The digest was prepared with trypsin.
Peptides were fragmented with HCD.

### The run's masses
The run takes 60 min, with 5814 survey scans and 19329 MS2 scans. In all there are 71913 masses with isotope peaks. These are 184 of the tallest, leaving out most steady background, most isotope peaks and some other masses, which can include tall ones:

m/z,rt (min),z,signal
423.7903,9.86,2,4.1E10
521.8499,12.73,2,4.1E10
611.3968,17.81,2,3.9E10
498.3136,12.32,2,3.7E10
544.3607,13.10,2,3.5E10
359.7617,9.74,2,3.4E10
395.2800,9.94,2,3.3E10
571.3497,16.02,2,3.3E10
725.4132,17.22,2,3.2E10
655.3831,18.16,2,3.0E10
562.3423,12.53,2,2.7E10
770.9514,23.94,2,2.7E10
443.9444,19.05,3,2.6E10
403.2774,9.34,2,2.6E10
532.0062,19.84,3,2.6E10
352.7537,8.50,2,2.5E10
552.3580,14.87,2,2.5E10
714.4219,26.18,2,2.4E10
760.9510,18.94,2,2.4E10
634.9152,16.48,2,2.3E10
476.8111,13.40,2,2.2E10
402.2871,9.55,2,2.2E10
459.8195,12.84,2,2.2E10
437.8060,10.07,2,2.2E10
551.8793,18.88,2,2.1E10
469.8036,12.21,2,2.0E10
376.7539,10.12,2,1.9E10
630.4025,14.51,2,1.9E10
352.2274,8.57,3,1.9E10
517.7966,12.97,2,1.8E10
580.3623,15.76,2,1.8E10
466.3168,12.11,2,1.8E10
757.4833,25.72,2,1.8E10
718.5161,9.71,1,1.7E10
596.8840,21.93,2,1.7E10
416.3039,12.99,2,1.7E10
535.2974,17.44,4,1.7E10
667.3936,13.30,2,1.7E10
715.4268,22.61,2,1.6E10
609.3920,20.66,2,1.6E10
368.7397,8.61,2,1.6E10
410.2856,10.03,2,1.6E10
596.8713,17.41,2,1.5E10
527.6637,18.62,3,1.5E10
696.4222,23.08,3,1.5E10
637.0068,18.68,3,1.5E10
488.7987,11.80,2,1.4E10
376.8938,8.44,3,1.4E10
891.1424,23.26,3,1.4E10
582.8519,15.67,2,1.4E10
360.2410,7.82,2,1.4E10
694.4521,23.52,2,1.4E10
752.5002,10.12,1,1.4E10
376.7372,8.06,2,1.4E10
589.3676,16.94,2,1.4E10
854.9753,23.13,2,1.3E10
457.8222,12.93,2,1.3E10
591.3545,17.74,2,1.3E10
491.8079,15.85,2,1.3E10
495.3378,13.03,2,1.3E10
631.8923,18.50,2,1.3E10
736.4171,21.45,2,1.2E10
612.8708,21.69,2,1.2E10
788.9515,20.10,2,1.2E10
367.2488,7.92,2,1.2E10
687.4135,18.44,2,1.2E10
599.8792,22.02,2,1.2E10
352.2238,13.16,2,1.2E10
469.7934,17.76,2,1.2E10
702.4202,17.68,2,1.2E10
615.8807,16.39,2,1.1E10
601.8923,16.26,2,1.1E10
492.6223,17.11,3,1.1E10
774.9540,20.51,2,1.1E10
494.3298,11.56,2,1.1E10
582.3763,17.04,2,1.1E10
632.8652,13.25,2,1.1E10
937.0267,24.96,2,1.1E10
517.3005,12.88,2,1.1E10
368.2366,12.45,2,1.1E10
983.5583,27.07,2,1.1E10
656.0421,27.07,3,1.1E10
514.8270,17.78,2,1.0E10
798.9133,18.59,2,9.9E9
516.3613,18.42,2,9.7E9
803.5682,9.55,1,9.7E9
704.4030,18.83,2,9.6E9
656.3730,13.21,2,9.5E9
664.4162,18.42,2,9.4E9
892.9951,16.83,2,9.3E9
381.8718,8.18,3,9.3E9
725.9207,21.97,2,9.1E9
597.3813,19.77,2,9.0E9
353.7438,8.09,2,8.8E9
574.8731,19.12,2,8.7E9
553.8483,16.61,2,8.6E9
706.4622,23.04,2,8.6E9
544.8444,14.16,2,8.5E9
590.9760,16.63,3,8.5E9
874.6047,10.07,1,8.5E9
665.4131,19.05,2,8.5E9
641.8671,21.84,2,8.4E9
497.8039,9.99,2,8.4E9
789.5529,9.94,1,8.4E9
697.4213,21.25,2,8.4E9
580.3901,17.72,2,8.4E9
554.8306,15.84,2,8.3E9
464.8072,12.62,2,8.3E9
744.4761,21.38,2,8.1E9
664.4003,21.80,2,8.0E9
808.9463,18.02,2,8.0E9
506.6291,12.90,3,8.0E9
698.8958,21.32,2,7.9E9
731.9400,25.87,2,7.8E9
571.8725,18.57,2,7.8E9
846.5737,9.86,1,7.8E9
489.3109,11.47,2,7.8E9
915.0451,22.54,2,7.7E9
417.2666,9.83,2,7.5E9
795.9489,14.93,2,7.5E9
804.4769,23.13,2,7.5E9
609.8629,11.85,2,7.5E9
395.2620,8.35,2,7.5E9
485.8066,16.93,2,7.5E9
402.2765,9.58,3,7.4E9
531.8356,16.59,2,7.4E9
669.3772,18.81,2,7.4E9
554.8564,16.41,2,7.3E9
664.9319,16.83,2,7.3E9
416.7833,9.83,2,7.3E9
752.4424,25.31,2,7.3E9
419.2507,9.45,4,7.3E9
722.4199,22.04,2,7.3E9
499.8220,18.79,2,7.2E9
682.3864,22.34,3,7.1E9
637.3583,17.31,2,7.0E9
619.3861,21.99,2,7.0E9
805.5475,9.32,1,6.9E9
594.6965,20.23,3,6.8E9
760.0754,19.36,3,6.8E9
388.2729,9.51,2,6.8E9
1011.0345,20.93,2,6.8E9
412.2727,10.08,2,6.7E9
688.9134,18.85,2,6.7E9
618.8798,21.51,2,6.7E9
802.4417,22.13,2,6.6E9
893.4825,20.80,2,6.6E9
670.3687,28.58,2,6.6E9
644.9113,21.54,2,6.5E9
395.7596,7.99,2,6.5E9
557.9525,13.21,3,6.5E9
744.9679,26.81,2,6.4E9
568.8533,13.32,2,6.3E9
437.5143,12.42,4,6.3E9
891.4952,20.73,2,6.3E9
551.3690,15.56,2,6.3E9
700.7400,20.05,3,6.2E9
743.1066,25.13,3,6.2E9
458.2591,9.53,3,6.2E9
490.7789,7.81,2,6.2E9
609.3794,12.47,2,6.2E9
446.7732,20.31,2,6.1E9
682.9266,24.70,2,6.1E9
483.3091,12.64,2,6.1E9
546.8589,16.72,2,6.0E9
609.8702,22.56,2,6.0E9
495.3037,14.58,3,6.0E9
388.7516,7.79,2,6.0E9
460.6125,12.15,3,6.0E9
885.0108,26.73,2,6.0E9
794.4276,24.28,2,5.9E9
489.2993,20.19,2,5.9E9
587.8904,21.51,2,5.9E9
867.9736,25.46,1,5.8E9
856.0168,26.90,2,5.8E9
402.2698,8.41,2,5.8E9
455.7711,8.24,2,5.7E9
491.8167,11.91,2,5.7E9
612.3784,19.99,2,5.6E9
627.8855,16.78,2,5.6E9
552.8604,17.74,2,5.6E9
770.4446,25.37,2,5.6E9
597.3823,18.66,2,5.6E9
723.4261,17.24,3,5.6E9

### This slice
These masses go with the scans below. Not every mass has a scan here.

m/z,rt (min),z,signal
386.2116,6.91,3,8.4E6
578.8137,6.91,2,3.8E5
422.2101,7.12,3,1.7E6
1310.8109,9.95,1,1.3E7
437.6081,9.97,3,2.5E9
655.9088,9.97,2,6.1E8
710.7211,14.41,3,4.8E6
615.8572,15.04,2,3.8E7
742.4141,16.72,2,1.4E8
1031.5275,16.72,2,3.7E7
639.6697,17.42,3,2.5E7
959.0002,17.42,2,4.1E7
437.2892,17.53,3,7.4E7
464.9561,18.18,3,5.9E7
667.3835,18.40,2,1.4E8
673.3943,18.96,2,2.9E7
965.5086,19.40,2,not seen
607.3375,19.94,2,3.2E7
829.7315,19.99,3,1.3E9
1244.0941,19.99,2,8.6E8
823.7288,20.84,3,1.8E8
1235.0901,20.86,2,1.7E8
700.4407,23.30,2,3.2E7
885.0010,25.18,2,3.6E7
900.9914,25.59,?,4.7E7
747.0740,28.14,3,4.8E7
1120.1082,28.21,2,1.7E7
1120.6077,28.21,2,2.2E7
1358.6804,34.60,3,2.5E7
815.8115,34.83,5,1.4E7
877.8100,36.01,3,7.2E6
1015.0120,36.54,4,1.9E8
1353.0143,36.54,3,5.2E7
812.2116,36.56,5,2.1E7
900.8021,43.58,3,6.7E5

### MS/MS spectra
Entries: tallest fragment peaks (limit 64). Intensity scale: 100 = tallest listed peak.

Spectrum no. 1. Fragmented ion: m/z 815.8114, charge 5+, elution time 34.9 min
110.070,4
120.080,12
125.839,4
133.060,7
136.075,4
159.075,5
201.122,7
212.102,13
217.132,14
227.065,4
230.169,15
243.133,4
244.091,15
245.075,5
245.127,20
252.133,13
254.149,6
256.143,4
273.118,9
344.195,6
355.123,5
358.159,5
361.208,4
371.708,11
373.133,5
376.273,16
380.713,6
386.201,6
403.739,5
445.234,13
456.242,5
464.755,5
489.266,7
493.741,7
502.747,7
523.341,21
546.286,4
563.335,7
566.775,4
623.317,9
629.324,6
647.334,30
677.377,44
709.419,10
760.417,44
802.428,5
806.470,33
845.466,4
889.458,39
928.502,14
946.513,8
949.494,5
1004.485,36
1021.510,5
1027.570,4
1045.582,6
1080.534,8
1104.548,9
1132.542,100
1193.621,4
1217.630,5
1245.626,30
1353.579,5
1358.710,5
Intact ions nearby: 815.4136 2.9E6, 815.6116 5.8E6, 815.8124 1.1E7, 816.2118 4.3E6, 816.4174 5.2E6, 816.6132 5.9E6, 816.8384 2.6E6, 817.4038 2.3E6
Explained peaks:
y1 376.273
y2 523.341
y3 709.419
y4 806.470
y4++ 403.739
b3 563.335
b4 677.377
b6 845.466
b7 946.513
b8 1045.582
y8-H2O 1217.630
b7-H2O 928.502
b8-H2O 1027.570
internal VPF 344.195
Imm-H 110.070
Imm-F 120.080
Imm-Y 136.075
cleaved tag 230.169
Peptide call: (tmt)-IGYNPATVPFVPISGWHGDNM(ox)LEPSPNMPWFK(tmt) picked at isotope +2 0.25 / (tmt)-IGYNPATVPFVPISGWHGDNMLEPSPNM(ox)PWFK(tmt) picked at isotope +2 0.15 / (tmt)-IGYNPATVP(ox)FVPISGWHGDNMLEPSPNMPWFK(tmt) picked at isotope +2 0.10 / (tmt)-IGYNPATVPFVP(ox)ISGWHGDNMLEPSPNMPWFK(tmt) picked at isotope +2 0.10

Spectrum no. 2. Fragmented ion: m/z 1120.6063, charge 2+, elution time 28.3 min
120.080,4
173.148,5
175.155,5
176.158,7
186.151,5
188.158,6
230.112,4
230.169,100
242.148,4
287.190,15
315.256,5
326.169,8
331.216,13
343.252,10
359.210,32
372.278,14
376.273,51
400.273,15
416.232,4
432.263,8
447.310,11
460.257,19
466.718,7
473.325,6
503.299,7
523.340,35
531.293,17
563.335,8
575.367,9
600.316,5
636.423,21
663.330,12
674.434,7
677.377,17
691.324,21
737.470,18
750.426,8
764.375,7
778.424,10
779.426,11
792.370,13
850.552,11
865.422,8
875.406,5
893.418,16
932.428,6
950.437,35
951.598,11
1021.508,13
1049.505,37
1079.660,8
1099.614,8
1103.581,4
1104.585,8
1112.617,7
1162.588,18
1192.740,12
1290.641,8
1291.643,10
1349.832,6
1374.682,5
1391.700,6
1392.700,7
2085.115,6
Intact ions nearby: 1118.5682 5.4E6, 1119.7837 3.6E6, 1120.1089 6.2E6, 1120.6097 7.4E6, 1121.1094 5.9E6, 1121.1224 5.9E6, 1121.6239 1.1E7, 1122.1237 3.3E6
Explained peaks:
y1 376.273
y2 447.310
y3 575.367
y4 674.434
b1 287.190
b2 400.273
b3 563.335
b4 677.377
b5 778.424
b8 1103.581
a2 372.278
a5 750.426
cleaved tag 230.169
b5 isotope 779.426
b8 isotope 1104.585
Peptide call: (tmt)-GIYNTPLDMMSIVQAK(tmt) picked at isotope +1 0.99

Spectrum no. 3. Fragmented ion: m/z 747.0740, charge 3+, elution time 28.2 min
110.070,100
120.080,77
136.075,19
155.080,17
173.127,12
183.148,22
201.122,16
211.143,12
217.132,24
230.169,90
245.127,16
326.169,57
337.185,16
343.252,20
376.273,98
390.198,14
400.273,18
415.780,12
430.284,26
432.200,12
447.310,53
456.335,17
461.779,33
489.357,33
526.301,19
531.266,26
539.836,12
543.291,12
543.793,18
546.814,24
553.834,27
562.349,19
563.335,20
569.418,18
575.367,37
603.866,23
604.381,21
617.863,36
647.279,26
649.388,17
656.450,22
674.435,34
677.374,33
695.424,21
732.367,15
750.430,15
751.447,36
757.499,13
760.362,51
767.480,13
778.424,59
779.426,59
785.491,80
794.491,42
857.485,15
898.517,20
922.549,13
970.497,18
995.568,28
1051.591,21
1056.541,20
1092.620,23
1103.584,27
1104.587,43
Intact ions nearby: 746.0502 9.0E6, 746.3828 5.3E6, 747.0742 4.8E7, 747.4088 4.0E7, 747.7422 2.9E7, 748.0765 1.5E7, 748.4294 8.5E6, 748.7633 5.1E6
Explained peaks:
y1 376.273
y2 447.310
y3 575.367
y4 674.435
b2 400.273
b3 563.335
b4 677.374
b5 778.424
b8 1103.584
y2-NH3 430.284
a5 750.430
internal PLD 326.169
Imm-Y 136.075
cleaved tag 230.169
b5 isotope 779.426
Peptide call: (tmt)-GIYNTPLDMMSIVQAK(tmt) 0.99

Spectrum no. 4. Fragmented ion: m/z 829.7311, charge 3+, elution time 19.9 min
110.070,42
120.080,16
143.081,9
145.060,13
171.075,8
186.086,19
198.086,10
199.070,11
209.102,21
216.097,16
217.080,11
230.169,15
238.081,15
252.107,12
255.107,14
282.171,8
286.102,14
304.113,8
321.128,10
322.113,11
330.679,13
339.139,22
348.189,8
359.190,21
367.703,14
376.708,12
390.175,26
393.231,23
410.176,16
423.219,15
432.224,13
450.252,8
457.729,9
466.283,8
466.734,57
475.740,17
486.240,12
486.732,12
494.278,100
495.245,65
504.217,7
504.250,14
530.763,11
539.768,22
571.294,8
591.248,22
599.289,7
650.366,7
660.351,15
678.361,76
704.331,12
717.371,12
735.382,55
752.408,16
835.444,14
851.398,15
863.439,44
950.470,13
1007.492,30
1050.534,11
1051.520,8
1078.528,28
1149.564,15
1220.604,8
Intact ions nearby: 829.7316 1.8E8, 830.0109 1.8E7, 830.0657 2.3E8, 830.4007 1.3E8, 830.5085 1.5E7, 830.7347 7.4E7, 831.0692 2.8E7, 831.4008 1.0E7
Explained peaks:
y3 390.175
y4 504.217
y5 591.248
y6 704.331
y7 851.398
y9 1051.520
b1 393.231
b2 494.278
b4 678.361
b5 735.382
b6 863.439
b7 950.470
b8 1007.492
b9 1078.528
b10 1149.564
b11 1220.604
b4-H2O 660.351
b5-H2O 717.371
a2 466.283
a4 650.366
a6 835.444
a9 1050.534
internal AA 143.081
internal SG 145.060
internal GQ 186.086
internal QS-H2O 198.086
internal SE-H2O 199.070
internal HA 209.102
internal QS 216.097
internal SE 217.080
internal NH 252.107
internal SES-H2O 286.102
internal SES 304.113
internal SNH-H2O 321.128
internal SNH 339.139
internal SLF 348.189
internal SNHA 410.176
Imm-H 110.070
Imm-F 120.080
cleaved tag 230.169
Peptide call: (tmt)-YTPSGQSGAAASESLFISNHAY 0.99

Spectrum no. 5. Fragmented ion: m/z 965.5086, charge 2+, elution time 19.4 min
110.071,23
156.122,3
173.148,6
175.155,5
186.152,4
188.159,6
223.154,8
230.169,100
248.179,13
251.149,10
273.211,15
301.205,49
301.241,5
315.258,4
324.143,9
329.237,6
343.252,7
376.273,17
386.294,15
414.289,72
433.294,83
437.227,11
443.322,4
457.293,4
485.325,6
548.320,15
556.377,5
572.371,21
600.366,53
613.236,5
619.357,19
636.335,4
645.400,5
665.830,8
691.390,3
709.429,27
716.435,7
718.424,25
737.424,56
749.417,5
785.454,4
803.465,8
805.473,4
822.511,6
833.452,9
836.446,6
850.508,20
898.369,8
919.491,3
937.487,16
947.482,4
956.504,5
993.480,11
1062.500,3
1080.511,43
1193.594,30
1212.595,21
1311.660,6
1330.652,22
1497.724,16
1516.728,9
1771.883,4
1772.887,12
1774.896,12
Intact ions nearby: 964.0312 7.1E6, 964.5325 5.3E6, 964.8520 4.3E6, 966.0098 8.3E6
Explained peaks:
y1 376.273
y2 433.294
y3 548.320
y4 619.357
y5 718.424
y6 833.452
y7 993.480
y8 1080.511
y9 1193.594
y10 1330.652
y10++ 665.830
y11 1516.728
b1 301.205
b2 414.289
b3 600.366
b4 737.424
b5 850.508
b8 1212.595
b9 1311.660
b11 1497.724
y8-H2O 1062.500
a1 273.211
a2 386.294
a3 572.371
a4 709.429
a5 822.511
precursor-H2O++ 956.504
internal HL-CO 223.154
internal HL 251.149
internal WH 324.143
internal LWH 437.227
Imm-H 110.071
cleaved tag 230.169
Peptide call: (tmt)-ALWHLSC(cam)DVADGK(tmt) 0.99

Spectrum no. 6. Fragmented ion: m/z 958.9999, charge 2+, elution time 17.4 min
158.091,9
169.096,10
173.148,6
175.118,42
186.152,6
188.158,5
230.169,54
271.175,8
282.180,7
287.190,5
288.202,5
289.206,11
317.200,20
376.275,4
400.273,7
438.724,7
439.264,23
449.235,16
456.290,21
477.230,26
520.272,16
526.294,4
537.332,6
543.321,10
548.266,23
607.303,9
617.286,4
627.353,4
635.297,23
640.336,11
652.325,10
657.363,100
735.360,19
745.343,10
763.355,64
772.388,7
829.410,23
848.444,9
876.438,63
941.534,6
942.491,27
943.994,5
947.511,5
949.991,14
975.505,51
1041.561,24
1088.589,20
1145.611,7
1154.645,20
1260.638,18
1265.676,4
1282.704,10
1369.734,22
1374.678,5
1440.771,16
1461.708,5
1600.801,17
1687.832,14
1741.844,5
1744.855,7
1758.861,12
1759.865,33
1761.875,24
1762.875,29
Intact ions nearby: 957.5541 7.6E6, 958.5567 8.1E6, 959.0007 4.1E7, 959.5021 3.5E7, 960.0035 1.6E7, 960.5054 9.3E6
Explained peaks:
y1 175.118
y2 288.202
y4 456.290
y5 543.321
y6 657.363
y7 772.388
y8 829.410
y9 942.491
y10 1041.561
y11 1154.645
y12 1282.704
y13 1369.734
y14 1440.771
y15 1600.801
b1 317.200
b2 477.230
b3 548.266
b4 635.297
b5 763.355
b6 876.438
b7 975.505
b8 1088.589
b9 1145.611
b10 1260.638
b11 1374.678
b12 1461.708
y1-NH3 158.091
y2-NH3 271.175
y4-NH3 439.264
y5-NH3 526.294
y6-NH3 640.336
y12-NH3 1265.676
b4-H2O 617.286
b5-H2O 745.343
a1 289.206
a2 449.235
a3 520.272
a4 607.303
a5 735.360
a6 848.444
a7 947.511
precursor-H2O++ 949.991
internal PA 169.096
internal PAL 282.180
cleaved tag 230.169
Peptide call: (tmt)-SC(cam)ASQLVLGDNSPALR 0.99

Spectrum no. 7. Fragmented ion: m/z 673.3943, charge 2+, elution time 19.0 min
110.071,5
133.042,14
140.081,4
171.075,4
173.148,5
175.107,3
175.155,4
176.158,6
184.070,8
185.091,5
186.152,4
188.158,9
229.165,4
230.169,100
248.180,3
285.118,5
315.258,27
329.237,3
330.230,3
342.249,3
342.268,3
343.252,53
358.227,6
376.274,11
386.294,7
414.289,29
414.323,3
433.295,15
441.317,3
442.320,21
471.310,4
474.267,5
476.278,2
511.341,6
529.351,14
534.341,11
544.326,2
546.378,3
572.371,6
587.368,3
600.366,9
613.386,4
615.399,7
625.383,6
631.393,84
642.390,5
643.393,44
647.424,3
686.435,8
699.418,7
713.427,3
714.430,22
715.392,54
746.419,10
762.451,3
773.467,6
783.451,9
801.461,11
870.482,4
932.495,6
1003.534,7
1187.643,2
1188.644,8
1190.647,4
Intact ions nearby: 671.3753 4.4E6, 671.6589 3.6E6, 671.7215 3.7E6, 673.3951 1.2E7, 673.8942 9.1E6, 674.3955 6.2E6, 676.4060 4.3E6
Explained peaks:
y1 376.274
y2 433.295
y3 534.341
y4 631.393
y5 746.419
y6 932.495
y7 1003.534
b1 343.252
b2 414.289
b3 600.366
b4 715.392
y4-H2O 613.386
a1 315.258
a2 386.294
a3 572.371
cleaved tag 230.169
Peptide call: (tmt)-LAWDPTGK(tmt) 0.99

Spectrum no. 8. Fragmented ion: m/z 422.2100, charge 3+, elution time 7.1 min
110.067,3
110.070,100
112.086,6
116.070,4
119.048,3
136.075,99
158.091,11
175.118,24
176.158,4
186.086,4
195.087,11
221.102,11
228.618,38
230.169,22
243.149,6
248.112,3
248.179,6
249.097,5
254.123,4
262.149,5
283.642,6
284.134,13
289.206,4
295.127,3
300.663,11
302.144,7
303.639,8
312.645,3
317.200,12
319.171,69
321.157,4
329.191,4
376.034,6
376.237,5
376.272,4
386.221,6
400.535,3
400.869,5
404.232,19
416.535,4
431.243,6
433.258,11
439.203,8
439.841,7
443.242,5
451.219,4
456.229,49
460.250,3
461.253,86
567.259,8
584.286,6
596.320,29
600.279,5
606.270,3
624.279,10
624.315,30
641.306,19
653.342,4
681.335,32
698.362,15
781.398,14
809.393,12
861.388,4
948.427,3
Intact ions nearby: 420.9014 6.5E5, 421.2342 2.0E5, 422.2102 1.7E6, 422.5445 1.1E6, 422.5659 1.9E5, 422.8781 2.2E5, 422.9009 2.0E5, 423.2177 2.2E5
Explained peaks:
y1 175.118
y2 262.149
y3 319.171
y4 456.229
y4++ 228.618
y5 584.286
y6 641.306
y6++ 321.157
y8 861.388
y9 948.427
b1 317.200
b2 404.232
b3 461.253
b4 624.315
b5 681.335
b6 809.393
y1-NH3 158.091
y3-NH3 302.144
y4-NH3 439.203
y5-NH3 567.259
y5-H2O++ 283.642
y5-NH3++ 284.134
y6-NH3 624.279
y6-NH3++ 312.645
b2-H2O 386.221
b3-H2O 443.242
a1 289.206
a2 376.237
a3 433.258
a4 596.320
a5 653.342
a6 781.398
precursor-NH3+++ 416.535
internal GQ 186.086
internal HG 195.087
Imm-H 110.070
Imm-R-NH3 112.086
Imm-Y 136.075
cleaved tag 230.169
Peptide call: (tmt)-SSGYGQHGSR 0.99

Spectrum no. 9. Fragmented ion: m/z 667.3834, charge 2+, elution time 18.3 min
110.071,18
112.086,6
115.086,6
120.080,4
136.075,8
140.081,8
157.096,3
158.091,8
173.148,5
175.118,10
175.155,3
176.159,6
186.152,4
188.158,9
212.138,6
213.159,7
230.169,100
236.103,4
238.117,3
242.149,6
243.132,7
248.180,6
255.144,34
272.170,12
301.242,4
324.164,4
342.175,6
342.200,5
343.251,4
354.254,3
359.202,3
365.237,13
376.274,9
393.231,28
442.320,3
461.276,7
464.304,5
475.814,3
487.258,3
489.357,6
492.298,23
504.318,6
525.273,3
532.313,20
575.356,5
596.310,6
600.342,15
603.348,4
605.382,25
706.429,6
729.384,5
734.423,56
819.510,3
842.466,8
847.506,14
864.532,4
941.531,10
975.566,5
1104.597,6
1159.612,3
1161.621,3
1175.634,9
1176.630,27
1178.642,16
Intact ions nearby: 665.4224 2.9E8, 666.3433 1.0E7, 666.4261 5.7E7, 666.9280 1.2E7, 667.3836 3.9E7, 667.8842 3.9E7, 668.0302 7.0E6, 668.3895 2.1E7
Explained peaks:
y1 175.118
y2 272.170
y3 359.202
y4 487.258
y5 600.342
y6 729.384
y7 842.466
y8 941.531
b1 393.231
b2 492.298
b3 605.382
b4 734.423
b5 847.506
b6 975.566
y1-NH3 158.091
y2-NH3 255.144
y3-NH3 342.175
a1 365.237
a2 464.304
a4 706.429
a5 819.510
internal VL 213.159
internal LQ 242.149
internal LE 243.132
internal VLE 342.200
Imm-R-NH3 112.086
Imm-Y 136.075
cleaved tag 230.169
Peptide call: (tmt)-YVLELQSPR 0.99

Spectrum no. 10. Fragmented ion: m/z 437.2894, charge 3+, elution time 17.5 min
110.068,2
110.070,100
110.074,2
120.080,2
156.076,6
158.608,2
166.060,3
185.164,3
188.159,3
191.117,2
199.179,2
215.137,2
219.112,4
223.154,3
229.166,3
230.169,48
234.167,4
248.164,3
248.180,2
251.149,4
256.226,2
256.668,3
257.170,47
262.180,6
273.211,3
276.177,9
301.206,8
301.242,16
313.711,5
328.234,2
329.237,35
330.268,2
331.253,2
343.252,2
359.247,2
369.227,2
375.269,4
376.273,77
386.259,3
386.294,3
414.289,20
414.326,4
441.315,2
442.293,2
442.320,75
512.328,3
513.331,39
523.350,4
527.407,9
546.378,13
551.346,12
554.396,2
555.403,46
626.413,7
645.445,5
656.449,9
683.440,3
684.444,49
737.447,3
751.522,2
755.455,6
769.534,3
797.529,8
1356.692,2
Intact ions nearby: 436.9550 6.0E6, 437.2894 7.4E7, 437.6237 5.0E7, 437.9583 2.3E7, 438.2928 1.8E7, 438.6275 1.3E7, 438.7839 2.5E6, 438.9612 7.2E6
Explained peaks:
y1 376.273
y2 513.331
y2++ 257.170
y3 626.413
y3++ 313.711
y4 755.455
b1 329.237
b2 442.320
b3 555.403
b4 684.444
b5 797.529
y1-NH3 359.247
y4-H2O 737.447
y4-H2O++ 369.227
a1 301.242
a2 414.326
a3 527.407
a4 656.449
a5 769.534
internal LH-CO 223.154
internal LH 251.149
Imm-H 110.070
cleaved tag 230.169
Peptide call: (tmt)-VLIELHK(tmt) 0.99

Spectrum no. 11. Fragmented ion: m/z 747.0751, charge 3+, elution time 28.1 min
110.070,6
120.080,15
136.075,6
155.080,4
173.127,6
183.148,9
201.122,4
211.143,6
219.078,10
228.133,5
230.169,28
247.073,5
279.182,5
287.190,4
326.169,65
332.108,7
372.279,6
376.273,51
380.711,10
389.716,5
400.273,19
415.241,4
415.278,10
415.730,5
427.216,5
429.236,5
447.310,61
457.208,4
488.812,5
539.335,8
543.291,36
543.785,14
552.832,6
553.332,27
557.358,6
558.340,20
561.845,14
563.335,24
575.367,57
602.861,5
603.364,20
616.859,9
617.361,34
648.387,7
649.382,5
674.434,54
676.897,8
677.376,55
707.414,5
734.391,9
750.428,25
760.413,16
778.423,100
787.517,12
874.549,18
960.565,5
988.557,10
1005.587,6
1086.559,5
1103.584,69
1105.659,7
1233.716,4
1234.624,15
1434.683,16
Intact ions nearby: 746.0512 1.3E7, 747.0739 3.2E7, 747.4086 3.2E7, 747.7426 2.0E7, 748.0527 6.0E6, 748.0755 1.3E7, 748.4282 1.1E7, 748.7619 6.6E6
Same precursor as scan 3 and at about the same time. Recurring here: that scan's b3, b4, b5, b8, y1, y2, y3 and y4.
Explained peaks:
y1 376.273
y2 447.310
y3 575.367
y4 674.434
y5 787.517
y6 874.549
y7 1005.587
b1 287.190
b2 400.273
b3 563.335
b4 677.376
b5 778.423
b7 988.557
b8 1103.584
b9 1234.624
y3-H2O 557.358
y3-NH3 558.340
b5-H2O 760.413
b8-NH3 1086.559
b11-H2O 1434.683
a2 372.279
a4 649.382
a5 750.428
a7 960.565
internal SI-CO 173.127
internal PL-CO 183.148
internal SI 201.122
internal PL 211.143
internal MS 219.078
internal VQ 228.133
internal DM 247.073
internal PLD 326.169
internal TPLD 427.216
internal PLDM 457.208
Imm-Y 136.075
cleaved tag 230.169
Peptide call: (tmt)-GIYNTPLDMMSIVQAK(tmt) 0.99

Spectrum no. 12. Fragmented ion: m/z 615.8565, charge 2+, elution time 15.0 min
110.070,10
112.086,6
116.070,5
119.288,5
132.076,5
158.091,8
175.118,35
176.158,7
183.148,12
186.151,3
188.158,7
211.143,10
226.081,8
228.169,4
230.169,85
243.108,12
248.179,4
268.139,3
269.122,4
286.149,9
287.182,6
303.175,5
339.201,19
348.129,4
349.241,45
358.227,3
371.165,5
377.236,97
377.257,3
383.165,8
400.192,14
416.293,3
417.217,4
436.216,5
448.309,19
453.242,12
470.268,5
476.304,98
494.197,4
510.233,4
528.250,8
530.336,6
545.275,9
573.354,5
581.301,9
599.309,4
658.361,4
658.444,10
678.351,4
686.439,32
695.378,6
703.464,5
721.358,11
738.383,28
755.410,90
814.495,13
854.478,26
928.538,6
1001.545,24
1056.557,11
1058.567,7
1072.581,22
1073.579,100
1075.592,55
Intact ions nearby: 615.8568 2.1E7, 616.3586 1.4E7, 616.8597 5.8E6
Explained peaks:
y1 175.118
y2 303.175
y3 417.217
y4 545.275
y5 658.361
y6 755.410
y7 854.478
b1 377.236
b2 476.304
b3 573.354
b4 686.439
b5 814.495
b6 928.538
y1-NH3 158.091
y2-NH3 286.149
y3-NH3 400.192
y4-NH3 528.250
y6-NH3 738.383
a1 349.241
a2 448.309
a4 658.444
internal PL-CO 183.148
internal PL 211.143
internal QN 243.108
internal PLQ 339.201
internal QNQ 371.165
internal PLQN 453.242
internal PLQNQ 581.301
Imm-R-NH3 112.086
cleaved tag 230.169
Peptide call: (tmt)-FVPLQNQR 0.99

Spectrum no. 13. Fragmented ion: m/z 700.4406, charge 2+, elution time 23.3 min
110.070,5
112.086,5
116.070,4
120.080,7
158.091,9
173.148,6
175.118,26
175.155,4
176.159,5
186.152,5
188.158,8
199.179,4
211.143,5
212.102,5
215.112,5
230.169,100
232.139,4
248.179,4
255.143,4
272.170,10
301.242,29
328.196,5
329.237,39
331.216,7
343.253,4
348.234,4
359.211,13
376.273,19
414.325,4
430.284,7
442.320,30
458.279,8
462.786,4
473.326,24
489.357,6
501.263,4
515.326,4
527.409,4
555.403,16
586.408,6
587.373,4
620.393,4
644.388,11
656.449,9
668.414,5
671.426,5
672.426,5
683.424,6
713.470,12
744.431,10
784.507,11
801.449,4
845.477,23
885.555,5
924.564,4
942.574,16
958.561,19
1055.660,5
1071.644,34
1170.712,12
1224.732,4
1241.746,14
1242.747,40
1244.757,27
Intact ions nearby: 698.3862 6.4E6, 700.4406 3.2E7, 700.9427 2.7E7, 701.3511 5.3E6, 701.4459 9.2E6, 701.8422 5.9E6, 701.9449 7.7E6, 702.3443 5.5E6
Explained peaks:
y1 175.118
y2 232.139
y5 515.326
y8 744.431
y9 845.477
y10 958.561
y11 1071.644
b1 329.237
b2 442.320
b3 555.403
b4 656.449
b5 713.470
b6 784.507
b7 885.555
b8 942.574
b9 1055.660
y1-NH3 158.091
y2-NH3 215.112
y3-NH3 328.196
b8-H2O 924.564
a1 301.242
a2 414.325
a3 527.409
Imm-R-NH3 112.086
cleaved tag 230.169
Peptide call: (tmt)-VLITGATGLLGR 0.99

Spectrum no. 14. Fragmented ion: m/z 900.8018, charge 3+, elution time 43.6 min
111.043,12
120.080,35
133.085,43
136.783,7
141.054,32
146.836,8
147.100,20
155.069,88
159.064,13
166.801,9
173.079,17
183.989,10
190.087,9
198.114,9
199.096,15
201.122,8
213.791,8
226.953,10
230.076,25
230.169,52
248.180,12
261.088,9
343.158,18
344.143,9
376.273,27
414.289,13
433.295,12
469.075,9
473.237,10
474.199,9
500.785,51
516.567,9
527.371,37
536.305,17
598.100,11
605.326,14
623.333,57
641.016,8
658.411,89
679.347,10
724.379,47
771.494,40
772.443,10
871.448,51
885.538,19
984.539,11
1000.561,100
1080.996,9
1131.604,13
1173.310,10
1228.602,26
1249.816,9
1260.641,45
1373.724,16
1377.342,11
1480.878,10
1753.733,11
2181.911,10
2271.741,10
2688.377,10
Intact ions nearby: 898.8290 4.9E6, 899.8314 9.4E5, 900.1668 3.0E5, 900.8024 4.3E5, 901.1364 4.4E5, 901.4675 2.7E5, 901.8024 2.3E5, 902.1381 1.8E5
Explained peaks:
y1 376.273
y2 536.305
y3 623.333
y4 724.379
y5 871.448
y6 984.539
y8 1228.602
b2 414.289
b3 527.371
b4 658.411
b5 771.494
b6 885.538
b7 1000.561
b8 1131.604
b9 1260.641
b10 1373.724
y3-H2O 605.326
internal ND 230.076
internal ME 261.088
internal LND 343.158
internal VED 344.143
internal MELV 473.237
internal MLND 474.199
Imm-F 120.080
cleaved tag 230.169
Peptide call: (tmt)-LALMLNDMELVEDIFTSC(cam)K(tmt) 0.99

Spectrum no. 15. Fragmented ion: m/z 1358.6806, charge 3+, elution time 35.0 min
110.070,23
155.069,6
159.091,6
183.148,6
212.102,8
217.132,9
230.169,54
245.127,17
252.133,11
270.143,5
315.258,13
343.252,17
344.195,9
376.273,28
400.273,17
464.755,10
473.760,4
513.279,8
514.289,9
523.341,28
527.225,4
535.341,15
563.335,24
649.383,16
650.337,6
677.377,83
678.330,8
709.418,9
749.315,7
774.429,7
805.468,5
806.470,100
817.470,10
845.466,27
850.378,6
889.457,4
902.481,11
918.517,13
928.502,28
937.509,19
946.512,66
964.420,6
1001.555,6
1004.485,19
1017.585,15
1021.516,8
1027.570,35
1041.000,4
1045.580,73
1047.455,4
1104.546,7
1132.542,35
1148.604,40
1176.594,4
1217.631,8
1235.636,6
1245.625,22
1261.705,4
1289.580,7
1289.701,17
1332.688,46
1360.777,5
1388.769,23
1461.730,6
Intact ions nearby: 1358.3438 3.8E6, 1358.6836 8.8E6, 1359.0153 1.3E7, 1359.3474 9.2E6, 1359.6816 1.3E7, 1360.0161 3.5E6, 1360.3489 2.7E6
Explained peaks:
y1 376.273
y2 523.341
y3 709.418
y4 806.470
y5 937.509
y7 1148.604
y8 1235.636
y9 1332.688
y10 1461.730
b1 343.252
b2 400.273
b3 563.335
b4 677.377
b5 774.429
b6 845.466
b7 946.512
b8 1045.580
b10 1289.701
b11 1388.769
b20++ 1176.594
y8-H2O 1217.631
b7-H2O 928.502
b8-H2O 1027.570
a1 315.258
a3 535.341
a4 649.383
a6 817.470
a7 918.517
a8 1017.585
a10 1261.705
a11 1360.777
internal NP 212.102
internal PF-CO 217.132
internal PF 245.127
internal PAT-H2O 252.133
internal PAT 270.143
internal VPF 344.195
internal PSPNM 527.225
internal PISGWH 678.330
Imm-H 110.070
Imm-W 159.091
cleaved tag 230.169
Peptide call: (tmt)-IGYNPATVPFVPISGWHGDNM(ox)LEPSPNMPWFK(tmt) picked at isotope +1 0.85 / (tmt)-IGYNPATVPFVP(ox)ISGWHGDNMLEPSPNMPWFK(tmt) picked at isotope +1 0.05

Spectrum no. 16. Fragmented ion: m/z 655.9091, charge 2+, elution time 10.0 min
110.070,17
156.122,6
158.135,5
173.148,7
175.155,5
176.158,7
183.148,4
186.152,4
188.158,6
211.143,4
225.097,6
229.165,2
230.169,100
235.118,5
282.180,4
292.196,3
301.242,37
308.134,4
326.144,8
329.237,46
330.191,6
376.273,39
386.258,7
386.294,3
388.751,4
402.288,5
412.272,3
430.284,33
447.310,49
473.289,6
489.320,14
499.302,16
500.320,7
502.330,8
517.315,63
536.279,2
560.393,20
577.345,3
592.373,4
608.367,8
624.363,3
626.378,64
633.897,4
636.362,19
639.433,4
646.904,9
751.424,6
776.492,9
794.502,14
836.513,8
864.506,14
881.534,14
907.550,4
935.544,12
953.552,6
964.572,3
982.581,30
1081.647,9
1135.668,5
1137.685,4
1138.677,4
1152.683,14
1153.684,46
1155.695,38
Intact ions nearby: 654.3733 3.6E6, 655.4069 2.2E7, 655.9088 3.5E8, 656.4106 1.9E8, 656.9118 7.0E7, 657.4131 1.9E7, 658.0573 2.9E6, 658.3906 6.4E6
Explained peaks:
y1 376.273
y2 447.310
y3 560.393
y5 794.502
y6 881.534
y7 982.581
b1 329.237
b2 430.284
b3 517.315
b5 751.424
b6 864.506
b7 935.544
y4-H2O 639.433
y7-H2O 964.572
b2-H2O 412.272
b3-H2O 499.302
b4-H2O 636.362
a1 301.242
a2 402.288
a3 489.320
a6 836.513
a7 907.550
precursor-H2O++ 646.904
internal PL-CO 183.148
internal PL 211.143
internal SH 225.097
internal HP 235.118
internal PLA 282.180
internal TSH-H2O 308.134
internal TSH 326.144
Imm-H 110.070
cleaved tag 230.169
Peptide call: (tmt)-VTSHPLAK(tmt) 0.99

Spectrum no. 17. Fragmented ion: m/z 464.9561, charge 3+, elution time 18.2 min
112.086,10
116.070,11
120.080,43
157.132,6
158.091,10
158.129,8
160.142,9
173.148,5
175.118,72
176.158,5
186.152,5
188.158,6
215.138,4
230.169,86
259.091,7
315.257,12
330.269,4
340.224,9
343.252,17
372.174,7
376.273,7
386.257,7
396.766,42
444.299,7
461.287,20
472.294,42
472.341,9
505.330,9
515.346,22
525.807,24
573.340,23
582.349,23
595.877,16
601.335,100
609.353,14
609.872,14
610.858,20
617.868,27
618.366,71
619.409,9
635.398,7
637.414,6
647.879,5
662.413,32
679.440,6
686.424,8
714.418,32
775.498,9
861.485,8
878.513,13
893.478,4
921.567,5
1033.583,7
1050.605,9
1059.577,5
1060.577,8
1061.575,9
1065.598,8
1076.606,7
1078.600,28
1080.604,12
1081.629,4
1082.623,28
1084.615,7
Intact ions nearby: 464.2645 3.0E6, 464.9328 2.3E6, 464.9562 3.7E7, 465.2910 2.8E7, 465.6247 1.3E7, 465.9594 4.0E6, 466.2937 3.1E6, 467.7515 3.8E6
Explained peaks:
y1 376.273
y3 679.440
y3++ 340.224
y4++ 396.766
y5 921.567
y5++ 461.287
y6 1050.605
y6++ 525.807
b1 343.252
b2 472.294
b3 601.335
b4 714.418
b5 861.485
y2-NH3 515.346
y3-NH3 662.413
y4-NH3 775.498
y6-NH3 1033.583
a1 315.257
a2 444.299
a3 573.340
a4 686.424
internal EE 259.091
internal EEL 372.174
Imm-R-NH3 112.086
Imm-F 120.080
cleaved tag 230.169
Peptide call: (tmt)-LEELFRK(tmt) 0.50 / (tmt)-LEEFLRK(tmt) 0.10 / (tmt)-IEEFIRK(tmt) 0.10

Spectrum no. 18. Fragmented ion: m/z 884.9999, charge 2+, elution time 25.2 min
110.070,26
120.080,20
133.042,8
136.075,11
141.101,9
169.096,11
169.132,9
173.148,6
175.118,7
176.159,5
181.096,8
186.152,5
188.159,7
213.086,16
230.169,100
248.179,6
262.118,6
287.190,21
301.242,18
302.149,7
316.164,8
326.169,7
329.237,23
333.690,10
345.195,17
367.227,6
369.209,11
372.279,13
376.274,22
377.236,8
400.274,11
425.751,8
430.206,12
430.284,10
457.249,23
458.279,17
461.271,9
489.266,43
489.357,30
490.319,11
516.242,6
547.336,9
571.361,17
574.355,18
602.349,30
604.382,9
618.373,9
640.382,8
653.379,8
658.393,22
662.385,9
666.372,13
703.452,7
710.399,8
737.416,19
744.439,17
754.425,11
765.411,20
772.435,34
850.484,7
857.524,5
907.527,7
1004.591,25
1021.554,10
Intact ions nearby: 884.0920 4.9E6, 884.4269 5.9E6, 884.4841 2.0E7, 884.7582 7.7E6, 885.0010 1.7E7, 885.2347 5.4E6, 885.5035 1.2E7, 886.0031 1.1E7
Explained peaks:
y1 376.274
y2 489.357
y3 604.382
y4 703.452
y7 1004.591
b1 329.237
b2 489.266
b3 602.349
b4 765.411
a1 301.242
a2 461.271
a3 574.355
a4 737.416
internal PGF 302.149
internal PGFVD 516.242
Imm-F 120.080
Imm-C(cam) 133.042
Imm-Y 136.075
cleaved tag 230.169
Peptide call: (tmt)-VC(cam)LYPGFVDLK(tmt) 0.99

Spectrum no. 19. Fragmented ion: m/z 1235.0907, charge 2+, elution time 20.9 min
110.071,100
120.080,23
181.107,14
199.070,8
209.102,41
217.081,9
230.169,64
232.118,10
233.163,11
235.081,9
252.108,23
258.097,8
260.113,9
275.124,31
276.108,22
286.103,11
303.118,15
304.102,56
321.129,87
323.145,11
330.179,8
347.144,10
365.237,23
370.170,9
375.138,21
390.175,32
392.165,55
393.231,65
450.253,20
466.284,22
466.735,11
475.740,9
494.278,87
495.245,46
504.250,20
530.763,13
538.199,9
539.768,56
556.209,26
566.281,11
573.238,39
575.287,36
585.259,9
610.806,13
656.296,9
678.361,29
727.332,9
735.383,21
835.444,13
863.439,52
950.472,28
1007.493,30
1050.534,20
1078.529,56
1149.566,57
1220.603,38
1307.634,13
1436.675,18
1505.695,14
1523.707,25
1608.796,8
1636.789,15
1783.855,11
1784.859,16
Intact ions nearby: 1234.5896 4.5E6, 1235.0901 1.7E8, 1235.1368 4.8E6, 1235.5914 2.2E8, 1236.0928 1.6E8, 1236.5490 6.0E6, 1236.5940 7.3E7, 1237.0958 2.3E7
Relative to scan 4, this peptide measures about 18.00 Da lighter. Recurring here: scan 4's b5, b6, b7, b8, b9, b10, b11 and y3. Moved by the same mass: that scan's y5 to 573.238.
Explained peaks:
y3 390.175
y5 573.238
b1 393.231
b2 494.278
b4 678.361
b5 735.383
b6 863.439
b7 950.472
b8 1007.493
b9 1078.529
b10 1149.566
b11 1220.603
b12 1307.634
b13 1436.675
b14 1523.707
b15 1636.789
b16 1783.855
y5-NH3 556.209
b14-H2O 1505.695
a1 365.237
a2 466.284
a6 835.444
a9 1050.534
a15 1608.796
internal HA-CO 181.107
internal SE-H2O 199.070
internal HA 209.102
internal SE 217.081
internal NH 252.108
internal S(-h2o)NH-H2O 303.118
internal S(-h2o)NH 321.129
internal NHA 323.145
internal FIS(-h2o) 330.179
internal PSGQ 370.170
internal S(-h2o)NHA 392.165
Imm-H 110.071
Imm-F 120.080
cleaved tag 230.169
b16 isotope 1784.859
Peptide call: (tmt)-YTPSGQSGAAASESLFIS(-h2o)NHAY 0.90

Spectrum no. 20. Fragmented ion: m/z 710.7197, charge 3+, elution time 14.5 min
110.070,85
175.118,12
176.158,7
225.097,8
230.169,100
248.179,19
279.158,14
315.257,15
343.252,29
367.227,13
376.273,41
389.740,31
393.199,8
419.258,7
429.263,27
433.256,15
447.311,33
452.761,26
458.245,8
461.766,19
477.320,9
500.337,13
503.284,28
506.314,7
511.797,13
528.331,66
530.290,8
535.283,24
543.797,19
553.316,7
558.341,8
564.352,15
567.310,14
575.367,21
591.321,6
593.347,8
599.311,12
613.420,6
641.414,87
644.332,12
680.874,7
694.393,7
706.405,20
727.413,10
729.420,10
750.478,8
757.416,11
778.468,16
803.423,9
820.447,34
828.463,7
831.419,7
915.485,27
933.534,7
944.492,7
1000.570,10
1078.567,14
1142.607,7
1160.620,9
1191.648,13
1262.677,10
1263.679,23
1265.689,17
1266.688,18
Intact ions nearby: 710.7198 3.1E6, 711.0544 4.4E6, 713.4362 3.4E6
Explained peaks:
y1 376.273
y2 447.311
y3 575.367
y4 706.405
y5 820.447
y6 933.534
b3 429.263
b4 528.331
b5 641.414
b6 778.468
b6++ 389.740
b7++ 433.256
b8++ 461.766
b9++ 535.283
b10++ 599.311
y3-NH3 558.341
y5-NH3 803.423
b8-H2O++ 452.761
a4 500.337
a5 613.420
a6 750.478
internal HS 225.097
Imm-H 110.070
cleaved tag 230.169
Peptide call: (tmt)-AGAVLHSGM(ox)QINMQAK(tmt) 0.99

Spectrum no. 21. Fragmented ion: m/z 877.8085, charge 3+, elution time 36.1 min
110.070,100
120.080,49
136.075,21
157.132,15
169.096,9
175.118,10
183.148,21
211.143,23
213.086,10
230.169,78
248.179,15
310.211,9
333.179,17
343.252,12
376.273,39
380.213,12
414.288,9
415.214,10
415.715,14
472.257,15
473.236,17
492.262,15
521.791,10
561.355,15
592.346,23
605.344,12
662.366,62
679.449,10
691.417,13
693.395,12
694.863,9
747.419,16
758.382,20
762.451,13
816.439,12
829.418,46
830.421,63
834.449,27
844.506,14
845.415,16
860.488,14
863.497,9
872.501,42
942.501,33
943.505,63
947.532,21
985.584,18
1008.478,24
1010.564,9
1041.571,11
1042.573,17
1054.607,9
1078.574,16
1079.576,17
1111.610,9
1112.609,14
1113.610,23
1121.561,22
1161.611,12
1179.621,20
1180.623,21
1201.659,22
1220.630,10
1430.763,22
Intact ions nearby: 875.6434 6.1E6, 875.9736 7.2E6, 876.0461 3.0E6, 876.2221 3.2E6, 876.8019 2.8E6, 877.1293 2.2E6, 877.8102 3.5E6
Explained peaks:
y1 175.118
y7 845.415
y8 1008.478
y9 1121.561
y10 1220.630
y12 1430.763
b2 492.262
b3 605.344
b4 662.366
b6 872.501
b7 985.584
b9 1201.659
b8-H2O 1054.607
a6 844.506
internal PLV 310.211
Imm-F 120.080
Imm-Y 136.075
cleaved tag 230.169
Peptide call: (tmt)-FDLGPLLSEPLVLYNQNLSNR 0.99

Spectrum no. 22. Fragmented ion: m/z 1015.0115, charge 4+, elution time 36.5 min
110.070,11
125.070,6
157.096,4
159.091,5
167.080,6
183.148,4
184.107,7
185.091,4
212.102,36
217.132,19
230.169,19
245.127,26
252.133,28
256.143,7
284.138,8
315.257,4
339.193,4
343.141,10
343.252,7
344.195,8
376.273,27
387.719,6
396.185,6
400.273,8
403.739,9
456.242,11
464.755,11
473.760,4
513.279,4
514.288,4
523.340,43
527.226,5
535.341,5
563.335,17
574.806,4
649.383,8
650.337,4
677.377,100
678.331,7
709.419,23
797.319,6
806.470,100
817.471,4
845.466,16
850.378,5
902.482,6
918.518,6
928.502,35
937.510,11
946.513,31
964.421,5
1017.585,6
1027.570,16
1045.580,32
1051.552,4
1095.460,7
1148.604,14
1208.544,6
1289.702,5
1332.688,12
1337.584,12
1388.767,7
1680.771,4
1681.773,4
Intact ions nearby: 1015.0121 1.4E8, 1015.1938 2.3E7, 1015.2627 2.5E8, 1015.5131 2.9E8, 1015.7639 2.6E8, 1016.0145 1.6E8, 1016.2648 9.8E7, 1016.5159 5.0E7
Explained peaks:
y1 376.273
y2 523.340
y3 709.419
y4 806.470
y4++ 403.739
y5 937.510
y6 1051.552
y7 1148.604
y7++ 574.806
y9 1332.688
b1 343.252
b2 400.273
b3 563.335
b4 677.377
b6 845.466
b7 946.513
b8 1045.580
b10 1289.702
b11 1388.767
b7-H2O 928.502
b8-H2O 1027.570
a1 315.257
a3 535.341
a4 649.383
a6 817.471
a7 918.518
a8 1017.585
internal PS-CO 157.096
internal PS-H2O 167.080
internal NP-CO 184.107
internal PS 185.091
internal NP 212.102
internal PF-CO 217.132
internal PF 245.127
internal PW-CO 256.143
internal PW 284.138
internal PNM 343.141
internal VPF 344.195
internal PSPN 396.185
internal PSPNM 527.226
internal PISGWH 678.331
Imm-H 110.070
Imm-W 159.091
cleaved tag 230.169
Peptide call: (tmt)-IGYNPATVPFVPISGWHGDNMLEPSPNMPWFK(tmt) 0.99

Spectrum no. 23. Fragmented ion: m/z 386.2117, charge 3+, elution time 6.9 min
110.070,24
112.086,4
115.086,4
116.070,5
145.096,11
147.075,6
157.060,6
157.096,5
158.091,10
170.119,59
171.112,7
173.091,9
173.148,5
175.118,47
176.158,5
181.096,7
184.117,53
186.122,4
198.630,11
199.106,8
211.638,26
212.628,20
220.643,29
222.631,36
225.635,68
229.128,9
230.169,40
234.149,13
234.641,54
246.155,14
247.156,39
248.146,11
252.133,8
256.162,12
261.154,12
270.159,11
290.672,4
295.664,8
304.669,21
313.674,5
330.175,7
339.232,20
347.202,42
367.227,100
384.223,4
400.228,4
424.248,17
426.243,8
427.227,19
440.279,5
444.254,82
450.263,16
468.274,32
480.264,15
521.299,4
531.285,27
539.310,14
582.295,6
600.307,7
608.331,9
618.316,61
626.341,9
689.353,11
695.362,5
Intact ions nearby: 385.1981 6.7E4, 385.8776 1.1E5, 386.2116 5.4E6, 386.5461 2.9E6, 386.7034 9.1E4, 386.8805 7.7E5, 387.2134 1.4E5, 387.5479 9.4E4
Explained peaks:
y1 175.118
y2 246.155
y3 347.202
y4 444.254
y4++ 222.631
y5 531.285
y6 618.316
y7 689.353
b1 367.227
b1++ 184.117
b2 468.274
b2++ 234.641
b3 539.310
b3++ 270.159
b4 626.341
b4++ 313.674
y1-NH3 158.091
y2-NH3 229.128
y3-NH3 330.175
y4-H2O 426.243
y4-NH3 427.227
y6-H2O 600.307
b2-H2O 450.263
b2-H2O++ 225.635
b3-H2O 521.299
b3-H2O++ 261.154
b4-H2O 608.331
b4-H2O++ 304.669
b5-H2O 695.362
a1 339.232
a2 440.279
internal TA-CO 145.096
internal PT-CO 171.112
internal TA 173.091
internal PT-H2O 181.096
internal PT 199.106
Imm-H 110.070
Imm-R-NH3 112.086
cleaved tag 230.169
Peptide call: (tmt)-HTASSPTAR 0.99

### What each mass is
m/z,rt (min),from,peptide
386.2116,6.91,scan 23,(tmt)-HTASSPTAR
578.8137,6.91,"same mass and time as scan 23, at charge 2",(tmt)-HTASSPTAR
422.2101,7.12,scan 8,(tmt)-SSGYGQHGSR
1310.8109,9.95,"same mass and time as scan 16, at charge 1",(tmt)-VTSHPLAK(tmt)
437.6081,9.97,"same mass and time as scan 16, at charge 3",(tmt)-VTSHPLAK(tmt)
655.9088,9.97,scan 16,(tmt)-VTSHPLAK(tmt)
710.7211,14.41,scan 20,(tmt)-AGAVLHSGM(ox)QINMQAK(tmt)
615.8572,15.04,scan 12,(tmt)-FVPLQNQR
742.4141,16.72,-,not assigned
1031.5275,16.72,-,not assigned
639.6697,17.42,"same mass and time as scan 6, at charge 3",(tmt)-SC(cam)ASQLVLGDNSPALR
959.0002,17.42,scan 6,(tmt)-SC(cam)ASQLVLGDNSPALR
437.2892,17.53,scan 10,(tmt)-VLIELHK(tmt)
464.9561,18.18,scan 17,(tmt)-LEELFRK(tmt) (uncertain)
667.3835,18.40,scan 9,(tmt)-YVLELQSPR
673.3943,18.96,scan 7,(tmt)-LAWDPTGK(tmt)
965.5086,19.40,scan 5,(tmt)-ALWHLSC(cam)DVADGK(tmt)
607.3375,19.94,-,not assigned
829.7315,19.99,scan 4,(tmt)-YTPSGQSGAAASESLFISNHAY
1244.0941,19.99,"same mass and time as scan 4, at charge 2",(tmt)-YTPSGQSGAAASESLFISNHAY
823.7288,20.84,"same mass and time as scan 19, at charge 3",(tmt)-YTPSGQSGAAASESLFIS(-h2o)NHAY
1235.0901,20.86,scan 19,(tmt)-YTPSGQSGAAASESLFIS(-h2o)NHAY
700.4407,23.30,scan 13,(tmt)-VLITGATGLLGR
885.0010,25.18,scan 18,(tmt)-VC(cam)LYPGFVDLK(tmt)
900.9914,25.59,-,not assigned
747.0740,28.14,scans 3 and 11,(tmt)-GIYNTPLDMMSIVQAK(tmt)
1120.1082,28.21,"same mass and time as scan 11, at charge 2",(tmt)-GIYNTPLDMMSIVQAK(tmt)
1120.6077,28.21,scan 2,(tmt)-GIYNTPLDMMSIVQAK(tmt) picked at isotope +1
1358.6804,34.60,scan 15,(tmt)-IGYNPATVPFVPISGWHGDNM(ox)LEPSPNMPWFK(tmt) picked at isotope +1 (site uncertain)
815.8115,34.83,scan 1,(tmt)-IGYNPATVPFVPISGWHGDNM(ox)LEPSPNMPWFK(tmt) picked at isotope +2 (only a guess)
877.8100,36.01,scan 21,(tmt)-FDLGPLLSEPLVLYNQNLSNR
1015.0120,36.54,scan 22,(tmt)-IGYNPATVPFVPISGWHGDNMLEPSPNMPWFK(tmt)
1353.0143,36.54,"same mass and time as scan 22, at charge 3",(tmt)-IGYNPATVPFVPISGWHGDNMLEPSPNMPWFK(tmt)
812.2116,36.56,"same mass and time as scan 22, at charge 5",(tmt)-IGYNPATVPFVPISGWHGDNMLEPSPNMPWFK(tmt)
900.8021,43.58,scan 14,(tmt)-LALMLNDMELVEDIFTSC(cam)K(tmt)